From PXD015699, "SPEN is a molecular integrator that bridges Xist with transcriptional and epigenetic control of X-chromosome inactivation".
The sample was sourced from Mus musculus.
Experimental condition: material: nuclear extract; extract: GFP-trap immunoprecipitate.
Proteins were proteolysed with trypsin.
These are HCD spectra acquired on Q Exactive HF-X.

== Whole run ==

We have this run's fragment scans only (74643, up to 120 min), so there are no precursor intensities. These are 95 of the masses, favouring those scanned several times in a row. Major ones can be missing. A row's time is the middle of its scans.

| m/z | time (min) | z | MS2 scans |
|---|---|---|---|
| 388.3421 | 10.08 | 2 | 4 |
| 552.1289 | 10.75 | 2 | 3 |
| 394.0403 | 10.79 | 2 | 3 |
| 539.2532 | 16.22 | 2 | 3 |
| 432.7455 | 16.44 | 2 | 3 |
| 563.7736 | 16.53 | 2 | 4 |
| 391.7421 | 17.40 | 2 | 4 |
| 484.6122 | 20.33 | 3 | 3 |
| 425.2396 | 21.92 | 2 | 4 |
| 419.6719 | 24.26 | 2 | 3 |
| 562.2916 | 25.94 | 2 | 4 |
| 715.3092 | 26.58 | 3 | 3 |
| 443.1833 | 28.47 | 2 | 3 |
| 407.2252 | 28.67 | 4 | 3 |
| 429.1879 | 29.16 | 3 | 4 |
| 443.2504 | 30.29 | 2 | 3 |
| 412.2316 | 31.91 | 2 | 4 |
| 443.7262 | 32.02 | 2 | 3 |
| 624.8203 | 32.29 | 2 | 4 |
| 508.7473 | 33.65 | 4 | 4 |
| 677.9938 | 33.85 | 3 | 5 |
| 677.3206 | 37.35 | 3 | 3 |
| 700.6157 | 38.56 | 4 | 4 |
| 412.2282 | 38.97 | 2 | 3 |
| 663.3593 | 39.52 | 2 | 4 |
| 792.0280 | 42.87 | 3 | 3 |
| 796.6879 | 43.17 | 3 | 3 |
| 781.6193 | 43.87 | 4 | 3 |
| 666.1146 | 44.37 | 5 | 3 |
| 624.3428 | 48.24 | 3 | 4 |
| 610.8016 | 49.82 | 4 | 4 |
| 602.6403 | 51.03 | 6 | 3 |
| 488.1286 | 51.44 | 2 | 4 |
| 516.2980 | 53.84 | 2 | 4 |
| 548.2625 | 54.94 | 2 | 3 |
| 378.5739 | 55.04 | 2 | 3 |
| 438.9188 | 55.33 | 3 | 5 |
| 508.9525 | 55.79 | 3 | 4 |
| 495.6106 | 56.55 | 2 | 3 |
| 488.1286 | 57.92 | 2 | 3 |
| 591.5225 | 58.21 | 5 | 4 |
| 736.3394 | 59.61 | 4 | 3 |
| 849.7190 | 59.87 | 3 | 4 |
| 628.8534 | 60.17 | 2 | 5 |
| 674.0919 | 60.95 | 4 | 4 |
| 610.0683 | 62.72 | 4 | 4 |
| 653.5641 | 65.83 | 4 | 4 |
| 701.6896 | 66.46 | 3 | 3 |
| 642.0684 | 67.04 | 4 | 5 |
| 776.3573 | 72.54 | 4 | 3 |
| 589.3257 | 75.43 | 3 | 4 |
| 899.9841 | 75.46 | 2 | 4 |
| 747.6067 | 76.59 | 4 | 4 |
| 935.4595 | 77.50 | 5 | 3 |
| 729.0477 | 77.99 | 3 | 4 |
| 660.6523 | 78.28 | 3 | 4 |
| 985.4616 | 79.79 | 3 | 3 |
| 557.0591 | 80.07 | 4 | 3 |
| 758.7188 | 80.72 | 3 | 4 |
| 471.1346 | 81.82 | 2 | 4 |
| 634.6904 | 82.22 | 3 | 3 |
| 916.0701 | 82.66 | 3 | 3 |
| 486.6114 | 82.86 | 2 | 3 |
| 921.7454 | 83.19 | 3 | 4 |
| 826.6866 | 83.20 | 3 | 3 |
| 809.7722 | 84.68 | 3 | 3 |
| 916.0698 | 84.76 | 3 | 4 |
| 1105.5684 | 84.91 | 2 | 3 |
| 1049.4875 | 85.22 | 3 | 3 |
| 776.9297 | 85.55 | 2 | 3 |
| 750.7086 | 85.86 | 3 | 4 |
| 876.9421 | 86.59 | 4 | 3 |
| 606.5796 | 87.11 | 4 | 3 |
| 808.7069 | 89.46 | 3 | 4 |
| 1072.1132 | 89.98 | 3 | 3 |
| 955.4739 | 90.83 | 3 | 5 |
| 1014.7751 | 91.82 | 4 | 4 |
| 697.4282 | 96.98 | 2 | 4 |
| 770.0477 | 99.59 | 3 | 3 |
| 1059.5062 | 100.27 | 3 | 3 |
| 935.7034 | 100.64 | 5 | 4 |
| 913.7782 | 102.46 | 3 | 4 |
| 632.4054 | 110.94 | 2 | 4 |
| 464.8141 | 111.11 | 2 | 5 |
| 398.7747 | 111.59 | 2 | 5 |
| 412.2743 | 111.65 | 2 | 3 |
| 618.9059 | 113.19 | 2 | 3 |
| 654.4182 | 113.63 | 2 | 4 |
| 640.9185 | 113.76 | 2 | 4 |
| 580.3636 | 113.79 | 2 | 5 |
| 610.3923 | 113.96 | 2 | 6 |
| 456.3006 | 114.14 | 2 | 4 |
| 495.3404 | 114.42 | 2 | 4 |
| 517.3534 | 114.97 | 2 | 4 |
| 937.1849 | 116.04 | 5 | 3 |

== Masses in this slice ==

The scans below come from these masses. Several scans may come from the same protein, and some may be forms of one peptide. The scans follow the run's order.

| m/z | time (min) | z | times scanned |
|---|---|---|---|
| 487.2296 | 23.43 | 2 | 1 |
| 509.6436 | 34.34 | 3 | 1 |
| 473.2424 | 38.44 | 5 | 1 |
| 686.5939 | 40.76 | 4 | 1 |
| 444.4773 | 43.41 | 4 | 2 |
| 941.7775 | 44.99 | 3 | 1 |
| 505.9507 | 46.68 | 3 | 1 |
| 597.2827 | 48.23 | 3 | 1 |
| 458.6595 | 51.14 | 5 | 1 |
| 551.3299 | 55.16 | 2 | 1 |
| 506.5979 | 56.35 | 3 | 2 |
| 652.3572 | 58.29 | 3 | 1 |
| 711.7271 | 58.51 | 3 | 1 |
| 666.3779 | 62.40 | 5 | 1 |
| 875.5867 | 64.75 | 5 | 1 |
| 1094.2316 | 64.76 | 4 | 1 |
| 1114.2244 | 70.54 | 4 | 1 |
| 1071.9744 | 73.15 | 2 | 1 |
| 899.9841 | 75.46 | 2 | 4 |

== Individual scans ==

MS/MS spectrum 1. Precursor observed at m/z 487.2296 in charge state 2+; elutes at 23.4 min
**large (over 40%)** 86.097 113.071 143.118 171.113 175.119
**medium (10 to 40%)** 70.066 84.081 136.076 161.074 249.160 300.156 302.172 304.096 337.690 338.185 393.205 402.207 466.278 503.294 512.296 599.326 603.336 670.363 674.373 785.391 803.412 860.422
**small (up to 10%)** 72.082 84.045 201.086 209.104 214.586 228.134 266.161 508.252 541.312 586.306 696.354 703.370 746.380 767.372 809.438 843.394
Peak identities:
  86.097 Imm-L/I
  175.119 y1
  161.074 a2
  785.391 y7
  338.185 internal LSH
  599.326 y5
  304.096 b3
  670.363 y6
  512.296 y4
Suggested sequence: GMDASLSHR [firm]

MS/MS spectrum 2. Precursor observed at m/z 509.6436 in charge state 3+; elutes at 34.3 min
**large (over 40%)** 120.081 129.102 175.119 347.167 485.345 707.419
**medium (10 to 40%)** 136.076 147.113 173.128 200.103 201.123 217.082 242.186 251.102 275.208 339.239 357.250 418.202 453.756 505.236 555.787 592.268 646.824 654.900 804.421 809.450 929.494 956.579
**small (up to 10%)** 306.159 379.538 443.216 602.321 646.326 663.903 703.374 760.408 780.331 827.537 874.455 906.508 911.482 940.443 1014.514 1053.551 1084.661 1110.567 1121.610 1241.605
Peak identities:
  129.102 y1-H2O
  485.345 y4
  707.419 y12(2+)
  147.113 y1
  173.128 a2
  201.123 b2
  275.208 y2
  339.239 internal PLK
  956.579 y8
  654.900 y11-H2O(2+)
  929.494 b8
  663.903 y11(2+)
  911.482 b8-H2O
  827.537 y7
Suggested sequence: LSELKEQTIPLKK [firm]

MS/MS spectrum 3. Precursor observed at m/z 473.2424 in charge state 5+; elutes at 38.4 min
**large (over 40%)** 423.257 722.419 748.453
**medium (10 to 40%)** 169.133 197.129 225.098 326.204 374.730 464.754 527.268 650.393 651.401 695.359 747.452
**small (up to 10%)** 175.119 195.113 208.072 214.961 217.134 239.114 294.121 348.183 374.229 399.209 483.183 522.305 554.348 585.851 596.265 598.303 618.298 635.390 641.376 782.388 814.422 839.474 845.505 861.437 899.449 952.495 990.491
Peak identities:
  695.359 y6
  527.268 y4
  175.119 y1
  399.209 y3
  782.388 y7
  348.183 y6(2+)
  598.303 y5
  814.422 y15-H2O(2+)
  952.495 y9
Suggested sequence: SAEATKESSKFPFGISPAQSHR [good]

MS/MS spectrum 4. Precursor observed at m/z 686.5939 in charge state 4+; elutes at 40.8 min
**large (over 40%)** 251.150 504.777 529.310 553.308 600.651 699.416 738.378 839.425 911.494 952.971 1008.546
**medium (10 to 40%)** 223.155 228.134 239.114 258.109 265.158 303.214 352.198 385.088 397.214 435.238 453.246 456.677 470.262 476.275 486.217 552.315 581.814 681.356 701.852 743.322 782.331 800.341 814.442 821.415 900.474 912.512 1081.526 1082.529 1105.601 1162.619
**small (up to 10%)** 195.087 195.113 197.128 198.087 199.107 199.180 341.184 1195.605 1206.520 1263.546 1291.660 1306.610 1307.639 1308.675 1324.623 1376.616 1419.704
Peak identities:
  952.971 y18(2+)
  1008.546 y9
  911.494 y8
  529.310 y4
  553.308 y10(2+)
  699.416 y6
  839.425 b8
  504.777 y9(2+)
  738.378 b7
  251.150 b2
  821.415 b8-H2O
  552.315 b5
  681.356 b6
  581.814 y11(2+)
  1162.619 y11
  1105.601 y10
  303.214 y2
  701.852 y13-NH3(2+)
  814.442 y7
  453.246 b4
  223.155 a2
  265.158 y4(2+)
  352.198 b3
  435.238 b4-H2O
  486.217 internal PGTTE
  258.109 internal EQ
  1195.605 b12
  341.184 b6(2+)
  1291.660 y12
  195.113 internal PP
  199.107 internal TP
Suggested sequence: HLTTVEGTPGTTEQEGPPPDGLPEKR [firm]

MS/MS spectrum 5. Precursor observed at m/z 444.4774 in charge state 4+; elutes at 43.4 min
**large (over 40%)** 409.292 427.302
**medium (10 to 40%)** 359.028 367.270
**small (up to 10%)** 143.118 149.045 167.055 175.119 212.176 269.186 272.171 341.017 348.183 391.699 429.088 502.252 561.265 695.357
Against scan 3, the neutral mass is about 587.30 Da lighter. Shared peaks include scan 3's y1, y6 and y6(2+).
Peak identities:
  348.183 y6(2+)
  175.119 y1
  561.265 b5-H2O
  695.357 y6
  391.699 y7(2+)
Suggested sequence: ESSKFPFGISPAQSHR [tentative]

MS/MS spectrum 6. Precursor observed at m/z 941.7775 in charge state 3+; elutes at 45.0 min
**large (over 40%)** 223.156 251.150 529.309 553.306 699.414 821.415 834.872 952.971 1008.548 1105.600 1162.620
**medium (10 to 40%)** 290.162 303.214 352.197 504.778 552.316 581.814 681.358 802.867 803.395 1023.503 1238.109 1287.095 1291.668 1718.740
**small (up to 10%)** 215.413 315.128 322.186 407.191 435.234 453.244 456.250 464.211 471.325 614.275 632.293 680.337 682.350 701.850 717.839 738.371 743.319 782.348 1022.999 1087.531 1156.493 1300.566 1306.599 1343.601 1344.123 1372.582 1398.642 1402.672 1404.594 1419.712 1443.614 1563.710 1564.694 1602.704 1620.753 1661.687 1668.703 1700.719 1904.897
Compared with scan 4, this peptide measures about 79.96 Da heavier. The peaks in common include that scan's y9, y9(2+), y10, y10(2+), y11, y11(2+), y12 and y18(2+).
Peak identities:
  251.150 b2
  952.971 y18(2+)
  821.415 b8-H3PO4
  223.156 a2
  699.414 y6
  553.306 y10(2+)
  1008.548 y9
  1162.620 y11
  1105.600 y10
  529.309 y4
  1238.109 y24-H3PO4(2+)
  504.778 y9(2+)
  1287.095 y24(2+)
  1291.668 y12
  303.214 y2
  681.358 b6
  581.814 y11(2+)
  552.316 b5
  1023.503 y20-H3PO4(2+) M+1
  352.197 b3
  1718.740 b16
  1620.753 b16-H3PO4
  1419.712 y13
  1022.999 y20-H3PO4(2+)
  1156.493 b11-H2O
  1087.531 y21-H3PO4(2+)
  453.244 b4
  407.191 internal PPPD
  435.234 b4-H2O
  701.850 y13-NH3(2+)
  738.371 b7
  717.839 b14-H3PO4(2+)
  1404.594 b13
  614.275 internal PGTTEQ
  464.211 internal PPPDG
  1700.719 b16-H2O
  456.250 y8(2+)
  315.128 internal QEG
Suggested sequence: HLTTVEGT(+79.97)PGTTEQEGPPPDGLPEKR [firm]

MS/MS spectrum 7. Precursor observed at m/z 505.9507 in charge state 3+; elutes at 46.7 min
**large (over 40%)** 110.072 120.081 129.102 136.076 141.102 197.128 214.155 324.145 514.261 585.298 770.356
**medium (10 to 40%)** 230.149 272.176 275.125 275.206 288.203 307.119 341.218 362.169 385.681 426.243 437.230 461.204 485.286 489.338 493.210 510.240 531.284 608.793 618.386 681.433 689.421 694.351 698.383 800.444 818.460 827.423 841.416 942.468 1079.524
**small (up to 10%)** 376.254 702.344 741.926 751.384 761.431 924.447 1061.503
Peak identities:
  585.298 b5
  129.102 y1-H2O
  514.261 b4
  698.383 b6
  818.460 y7
  689.421 y6
  827.423 b7
  275.206 y2
  489.338 y4
  618.386 y5
  800.444 y7-H2O
  376.254 y3
Suggested sequence: RELDAIEAELTKK [firm]

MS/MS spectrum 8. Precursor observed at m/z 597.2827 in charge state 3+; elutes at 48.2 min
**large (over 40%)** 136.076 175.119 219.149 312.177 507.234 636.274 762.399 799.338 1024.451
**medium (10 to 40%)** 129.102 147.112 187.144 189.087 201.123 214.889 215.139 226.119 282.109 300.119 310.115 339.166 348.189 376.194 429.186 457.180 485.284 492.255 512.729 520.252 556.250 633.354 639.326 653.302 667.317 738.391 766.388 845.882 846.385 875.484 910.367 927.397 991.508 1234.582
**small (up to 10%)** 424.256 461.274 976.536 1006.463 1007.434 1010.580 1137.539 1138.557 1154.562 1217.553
Peak identities:
  136.076 Imm-Y
  799.338 y6
  1024.451 y8
  636.274 y5
  219.149 a2
  507.234 y4
  175.119 y1
  766.388 b7
  1234.582 y10
  226.119 internal PQ
  310.115 internal GDH
  556.250 b5
  738.391 a7
  512.729 y8(2+)
  991.508 b9
  846.385 y14(2+) M+1
  457.180 internal FGDH
  910.367 y7-NH3
  376.194 y3
  845.882 y14(2+)
  653.302 b6
  927.397 y7
  1217.553 y10-NH3
  1007.434 y8-NH3
  1137.539 y9
  1154.562 b10
Suggested sequence: VFGDHPIPQYEMNSR [firm]

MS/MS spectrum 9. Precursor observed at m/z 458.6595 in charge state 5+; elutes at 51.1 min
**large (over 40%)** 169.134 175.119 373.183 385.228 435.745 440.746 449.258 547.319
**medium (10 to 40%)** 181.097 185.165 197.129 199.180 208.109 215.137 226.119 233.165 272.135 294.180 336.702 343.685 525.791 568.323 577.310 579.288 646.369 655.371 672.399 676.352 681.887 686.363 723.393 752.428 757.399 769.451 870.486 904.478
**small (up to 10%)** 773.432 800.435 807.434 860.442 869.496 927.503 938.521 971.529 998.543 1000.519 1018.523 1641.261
Peak identities:
  385.228 y6(2+)
  547.319 y9(2+)
  440.746 y7-NH3(2+)
  175.119 y1
  169.134 internal PV-CO
  449.258 y7(2+)
  336.702 y5(2+)
  577.310 internal PASHIA
  672.399 y5
  197.129 internal PV
  769.451 y6
  646.369 y11(2+)
  681.887 y12(2+)
  655.371 y5-NH3
  226.119 b3
  208.109 b3-H2O
  294.180 internal PPV
  752.428 y6-NH3
  998.543 b11
  927.503 b10
  800.435 b17-H2O(2+)
Suggested sequence: AGPPVPASHIAPTPVQPPMIRR [good]

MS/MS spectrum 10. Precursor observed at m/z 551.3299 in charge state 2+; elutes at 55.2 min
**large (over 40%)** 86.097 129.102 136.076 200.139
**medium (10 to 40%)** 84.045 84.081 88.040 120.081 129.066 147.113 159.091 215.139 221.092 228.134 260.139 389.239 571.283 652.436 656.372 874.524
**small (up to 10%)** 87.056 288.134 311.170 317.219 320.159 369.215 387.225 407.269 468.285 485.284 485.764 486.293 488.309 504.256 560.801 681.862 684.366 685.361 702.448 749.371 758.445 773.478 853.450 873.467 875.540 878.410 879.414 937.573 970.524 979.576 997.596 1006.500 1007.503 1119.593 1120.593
Peak identities:
  86.097 Imm-L/I
  200.139 a2
  129.102 y1-H2O
  147.113 y1
  84.081 Imm-K-NH3
  228.134 b2
  874.524 y8
  84.045 Imm-E-H2O
  389.239 y3
  773.478 y7
  87.056 a1
  488.309 y4
  311.170 b3-H2O
  387.225 internal LTAT
Suggested sequence: NLTATLVLEK [firm]
Probable co-eluting peptide: TWEILKEDETGSLK, charge 3, m/z 550.29; its peaks: b2 288.134, y7 749.371, y8 878.410, y9 1006.500, y10 1119.593

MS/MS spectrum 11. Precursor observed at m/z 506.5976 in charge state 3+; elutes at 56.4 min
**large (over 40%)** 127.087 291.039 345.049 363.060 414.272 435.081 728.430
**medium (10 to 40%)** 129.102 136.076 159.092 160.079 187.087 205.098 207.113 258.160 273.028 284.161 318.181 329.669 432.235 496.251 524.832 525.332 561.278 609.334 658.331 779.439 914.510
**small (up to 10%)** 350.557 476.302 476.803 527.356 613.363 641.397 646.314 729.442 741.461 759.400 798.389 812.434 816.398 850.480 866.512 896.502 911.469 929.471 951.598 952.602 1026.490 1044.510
Peak identities:
  658.331 y5
  329.669 y5(2+)
  159.092 Imm-W
  561.278 y4
  318.181 a3
  432.235 y3
  759.400 b7
  798.389 y7-H2O
  1026.490 y9-H2O
  911.469 y8-H2O
  816.398 y7
  1044.510 y9
Suggested sequence: LTMKDIGTPEAWR [firm]
Probable co-eluting peptide: VWSNIPGLK, charge 2, m/z 507.29; its peaks: y4 414.272, y5 527.356, y6 641.397, y7 728.430, y8 914.510

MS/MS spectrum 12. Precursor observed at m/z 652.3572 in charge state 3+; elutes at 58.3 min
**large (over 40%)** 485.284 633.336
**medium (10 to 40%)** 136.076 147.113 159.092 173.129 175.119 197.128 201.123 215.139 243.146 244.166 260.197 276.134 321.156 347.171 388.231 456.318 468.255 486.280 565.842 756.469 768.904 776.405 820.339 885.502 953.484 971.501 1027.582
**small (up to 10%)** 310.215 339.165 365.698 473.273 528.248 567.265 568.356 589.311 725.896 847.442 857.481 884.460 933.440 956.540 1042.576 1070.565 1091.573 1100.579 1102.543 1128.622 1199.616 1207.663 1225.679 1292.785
Peak identities:
  633.336 b5
  456.318 y4
  885.502 y8
  147.113 y1
  756.469 y7
  953.484 b9-H2O
  971.501 b9
  260.197 y2
  468.255 b4-H2O
  884.460 b8
  1225.679 y12
  1128.622 y11
  365.698 b6(2+)
  310.215 internal PVL
  339.165 internal PPGS
  1070.565 b10
  1207.663 y12-H2O
  1199.616 b11
Suggested sequence: RDITFPPGSVEATQPVLK [firm]

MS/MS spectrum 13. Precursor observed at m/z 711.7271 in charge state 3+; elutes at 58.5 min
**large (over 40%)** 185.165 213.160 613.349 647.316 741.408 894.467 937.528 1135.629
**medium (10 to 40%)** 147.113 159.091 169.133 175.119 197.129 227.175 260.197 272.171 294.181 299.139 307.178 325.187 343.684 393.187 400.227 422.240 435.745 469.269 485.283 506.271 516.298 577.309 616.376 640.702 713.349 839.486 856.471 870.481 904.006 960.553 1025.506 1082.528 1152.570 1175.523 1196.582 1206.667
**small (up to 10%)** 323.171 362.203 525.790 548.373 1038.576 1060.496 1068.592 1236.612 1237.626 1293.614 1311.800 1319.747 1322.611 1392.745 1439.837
Compared with scan 9, this peptide measures about 156.10 Da lighter. Recurring here: scan 9's y1. Shifted by that mass, divided by the ion's charge: that scan's y5 to 516.298 (y4 here), y6 to 613.349 (y5 here), y6(2+) to 307.178 (y5(2+) here), y9(2+) to 469.269 (y8(2+) here).
Peak identities:
  613.349 y5
  937.528 y8
  1135.629 y10
  741.408 y6
  175.119 y1
  1206.667 y11
  577.309 internal PASHIA
  856.471 y16(2+)
  469.269 y8(2+)
  325.187 internal PVQ
  506.271 internal PASHI
  422.240 b5
  294.181 internal PPV
  516.298 y4
  393.187 internal PASH
  307.178 y5(2+)
  323.171 b4
  1038.576 y9
  1319.747 y12
Suggested sequence: AGPPVPASHIAPTPVQPPMIR [firm]

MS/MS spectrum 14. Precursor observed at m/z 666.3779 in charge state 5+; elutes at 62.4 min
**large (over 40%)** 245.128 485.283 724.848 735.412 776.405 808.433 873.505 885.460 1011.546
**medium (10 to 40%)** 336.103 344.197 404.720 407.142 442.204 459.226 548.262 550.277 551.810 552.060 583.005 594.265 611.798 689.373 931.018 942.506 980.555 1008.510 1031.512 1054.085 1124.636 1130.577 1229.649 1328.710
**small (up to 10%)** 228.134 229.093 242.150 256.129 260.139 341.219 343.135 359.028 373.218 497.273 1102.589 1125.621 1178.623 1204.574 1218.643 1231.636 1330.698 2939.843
Peak identities:
  873.505 y16(2+)
  735.412 y20(3+)
  1011.546 b10
  931.018 y17(2+)
  980.555 y18(2+)
  459.226 internal PFVD
  1054.085 y19(2+)
  1124.636 b11
  344.197 internal PFV
  497.273 b10-H2O(2+)
  341.219 b3
  256.129 internal PSA
  373.218 y3
Suggested sequence: LVQKGTEPSALPFVDPNARPLAPEVSIKTPR [good]

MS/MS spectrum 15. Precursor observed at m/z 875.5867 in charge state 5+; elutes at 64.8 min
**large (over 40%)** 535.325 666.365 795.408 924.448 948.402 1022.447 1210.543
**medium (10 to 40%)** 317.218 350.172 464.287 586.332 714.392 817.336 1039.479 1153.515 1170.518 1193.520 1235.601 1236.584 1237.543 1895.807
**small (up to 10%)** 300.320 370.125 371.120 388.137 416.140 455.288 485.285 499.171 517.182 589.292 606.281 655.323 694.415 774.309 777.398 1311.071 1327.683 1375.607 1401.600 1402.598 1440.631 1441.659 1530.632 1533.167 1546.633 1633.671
Peak identities:
  948.402 b16(2+)
  795.408 y7
  666.365 y6
  1210.543 y11
  1022.447 b26(3+)
  535.325 y5
  924.448 y8
  464.287 y4
  317.218 y3
  1039.479 y9
  1193.520 y11-NH3
  1153.515 y10
  1237.543 b21-H2O(2+)
  1895.807 b16
  350.172 b3
  777.398 y7-H2O
  388.137 internal EEE
  370.125 internal EEE-H2O
  1533.167 b26(2+)
  655.323 b6
  1530.632 b13
  1311.071 b22(2+)
  1375.607 b23(2+)
  1401.600 b12
  517.182 internal EEEE
  416.140 internal GNDE
Suggested sequence: VYSPAHTEEEEEEHLDPKLEEEEEEGVGNDEEMAFLGK [good]

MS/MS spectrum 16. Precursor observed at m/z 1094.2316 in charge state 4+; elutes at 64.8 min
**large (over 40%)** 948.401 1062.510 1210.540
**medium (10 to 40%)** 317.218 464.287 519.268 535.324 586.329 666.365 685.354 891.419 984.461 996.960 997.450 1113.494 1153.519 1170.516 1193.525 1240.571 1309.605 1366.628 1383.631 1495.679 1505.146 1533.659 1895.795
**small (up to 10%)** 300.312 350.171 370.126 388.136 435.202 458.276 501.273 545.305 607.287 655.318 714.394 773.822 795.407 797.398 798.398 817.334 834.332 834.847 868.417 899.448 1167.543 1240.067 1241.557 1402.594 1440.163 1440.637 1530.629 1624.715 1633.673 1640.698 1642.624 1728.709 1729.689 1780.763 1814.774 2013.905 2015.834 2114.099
Same neutral mass as scan 15, in a different charge state and at about the same time. Shared peaks include that scan's b16(2+), y3, y4, y5, y6, y7, y10 and y11.
Peak identities:
  1210.540 y11
  948.401 b16(2+)
  1366.628 y13
  1153.519 y10
  317.218 y3
  464.287 y4
  1240.571 y22(2+) M+1
  1895.795 b16
  1495.679 y14
  1309.605 y12
  535.324 y5
  666.365 y6
  1193.525 y11-NH3
  795.407 y7
  1240.067 y22(2+)
  655.318 b6
  350.171 b3
  1530.629 b13
  1624.715 y15
  388.136 internal EEE
  370.126 internal EEE-H2O
  1780.763 b15
Suggested sequence: VYSPAHTEEEEEEHLDPKLEEEEEEGVGNDEEMAFLGK [good]

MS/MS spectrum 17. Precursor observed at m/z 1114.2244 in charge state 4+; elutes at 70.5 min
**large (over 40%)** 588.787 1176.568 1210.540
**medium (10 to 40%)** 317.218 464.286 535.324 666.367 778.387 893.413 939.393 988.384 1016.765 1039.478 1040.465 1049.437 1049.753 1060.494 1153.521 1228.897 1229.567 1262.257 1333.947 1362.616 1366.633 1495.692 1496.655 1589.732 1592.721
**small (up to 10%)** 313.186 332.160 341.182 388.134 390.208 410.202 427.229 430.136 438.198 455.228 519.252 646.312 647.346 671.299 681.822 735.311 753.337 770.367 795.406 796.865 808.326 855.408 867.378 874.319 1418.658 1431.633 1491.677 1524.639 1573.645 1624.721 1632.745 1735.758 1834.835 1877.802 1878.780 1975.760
Relative to scan 16, the neutral mass is about 79.97 Da heavier. The peaks in common include scan 16's y4, y5, y6, y7, y10, y11, y13 and y15. Moved by the same mass, divided by the ion's charge: that scan's b3 to 430.136, b16 to 1975.760, b16(2+) to 988.384.
Peak identities:
  1210.540 y11
  1366.633 y13
  988.384 b16(2+)
  939.393 b16-H3PO4(2+)
  1153.521 y10
  464.286 y4
  317.218 y3
  1039.478 y9
  778.387 y7-NH3
  535.324 y5
  666.367 y6
  795.406 y7
  430.136 b3
  332.160 b3-H3PO4
  1975.760 b16
  1624.721 y15
  1735.758 y16-H2O
  388.134 internal EEE
  341.182 internal DPK
Suggested sequence: VYS(+79.97)PAHTEEEEEEHLDPKLEEEEEEGVGNDEEMAFLGK [good]

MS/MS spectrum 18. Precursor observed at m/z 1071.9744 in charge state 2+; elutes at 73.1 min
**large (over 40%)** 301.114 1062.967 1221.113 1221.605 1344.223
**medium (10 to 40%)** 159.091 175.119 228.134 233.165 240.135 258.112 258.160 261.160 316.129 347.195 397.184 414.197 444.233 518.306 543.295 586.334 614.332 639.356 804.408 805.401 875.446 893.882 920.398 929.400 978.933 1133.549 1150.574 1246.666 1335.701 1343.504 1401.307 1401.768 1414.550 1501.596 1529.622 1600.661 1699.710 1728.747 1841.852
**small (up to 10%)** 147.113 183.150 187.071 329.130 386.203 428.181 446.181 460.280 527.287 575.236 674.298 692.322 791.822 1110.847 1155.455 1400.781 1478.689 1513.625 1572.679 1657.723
Peak identities: no ion series assigned
Suggested sequence: unassigned

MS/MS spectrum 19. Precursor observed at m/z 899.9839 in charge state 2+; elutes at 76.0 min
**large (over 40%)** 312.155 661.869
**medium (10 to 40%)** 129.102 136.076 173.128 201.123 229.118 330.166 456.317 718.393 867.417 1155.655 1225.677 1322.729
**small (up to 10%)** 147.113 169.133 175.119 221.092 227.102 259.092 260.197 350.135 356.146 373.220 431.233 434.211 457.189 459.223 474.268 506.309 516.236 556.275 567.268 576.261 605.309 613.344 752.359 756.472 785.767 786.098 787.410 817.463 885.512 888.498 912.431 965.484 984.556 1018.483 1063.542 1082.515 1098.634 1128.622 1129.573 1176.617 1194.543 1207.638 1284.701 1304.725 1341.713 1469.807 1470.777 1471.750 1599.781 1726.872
Against scan 12, this peptide measures about 156.10 Da lighter. The peaks in common include scan 12's y1, y2, y4, y11 and y12.
Peak identities:
  661.869 y13(2+)
  312.155 b3-H2O
  1322.729 y13
  201.123 a2
  330.166 b3
  229.118 b2
  1225.677 y12
  129.102 y1-H2O
  456.317 y4
  613.344 y12(2+)
  147.113 y1
  459.223 b4-H2O
  260.197 y2
  1128.622 y11
  1304.725 y13-H2O
  556.275 b5-H2O
  1469.807 y14
Suggested sequence: DITFPPGSVEATQPVLK [firm]

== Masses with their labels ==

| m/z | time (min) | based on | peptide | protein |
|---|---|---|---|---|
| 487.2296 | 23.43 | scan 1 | GMDASLSHR | Haus1 |
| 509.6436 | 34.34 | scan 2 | LSELKEQTIPLKK | Haus1 |
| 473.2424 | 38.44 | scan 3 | SAEATKESSKFPFGISPAQSHR | Arid1a |
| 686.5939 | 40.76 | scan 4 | HLTTVEGTPGTTEQEGPPPDGLPEKR | Arid1a |
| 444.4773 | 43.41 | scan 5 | ESSKFPFGISPAQSHR (uncertain) | Arid1a, if the peptide is right |
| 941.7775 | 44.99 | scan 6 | HLTTVEGT(+79.97)PGTTEQEGPPPDGLPEKR | Arid1a |
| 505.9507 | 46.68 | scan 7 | RELDAIEAELTKK | Haus1 |
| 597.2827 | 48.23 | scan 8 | VFGDHPIPQYEMNSR | Haus1 |
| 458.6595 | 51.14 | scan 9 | AGPPVPASHIAPTPVQPPMIRR | Arid1a |
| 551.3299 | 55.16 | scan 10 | NLTATLVLEK | Haus1 |
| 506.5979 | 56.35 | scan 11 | LTMKDIGTPEAWR | Arid1a |
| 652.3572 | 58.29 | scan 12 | RDITFPPGSVEATQPVLK | Arid1a |
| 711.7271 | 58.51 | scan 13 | AGPPVPASHIAPTPVQPPMIR | Arid1a |
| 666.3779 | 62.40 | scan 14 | LVQKGTEPSALPFVDPNARPLAPEVSIKTPR | Cad |
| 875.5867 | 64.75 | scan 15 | VYSPAHTEEEEEEHLDPKLEEEEEEGVGNDEEMAFLGK | Arid1a |
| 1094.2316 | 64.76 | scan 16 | VYSPAHTEEEEEEHLDPKLEEEEEEGVGNDEEMAFLGK | Arid1a |
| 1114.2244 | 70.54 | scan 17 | VYS(+79.97)PAHTEEEEEEHLDPKLEEEEEEGVGNDEEMAFLGK | Arid1a |
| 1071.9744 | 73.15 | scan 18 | unknown | - |
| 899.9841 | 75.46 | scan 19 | DITFPPGSVEATQPVLK | Arid1a |

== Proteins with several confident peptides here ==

- Scans 1, 2, 7, 8 and 10: 5 peptides of HAUS augmin-like complex subunit 1 (Haus1, Q8BHX1). These scans cover residues 18-32, 146-155, 207-215, 224-236 and 260-272 of its 278 residues.
- Scans 3, 4, 6, 9, 11, 12, 13, 15, 16, 17 and 19: 8 peptides of AT-rich interactive domain-containing protein 1A (Arid1a, A2BH40). These scans cover residues 1617-1655, 1660-1672, 1754-1791, 1879-1904 and 1927-1948 of its 2283 residues. Scan 5 may belong here too.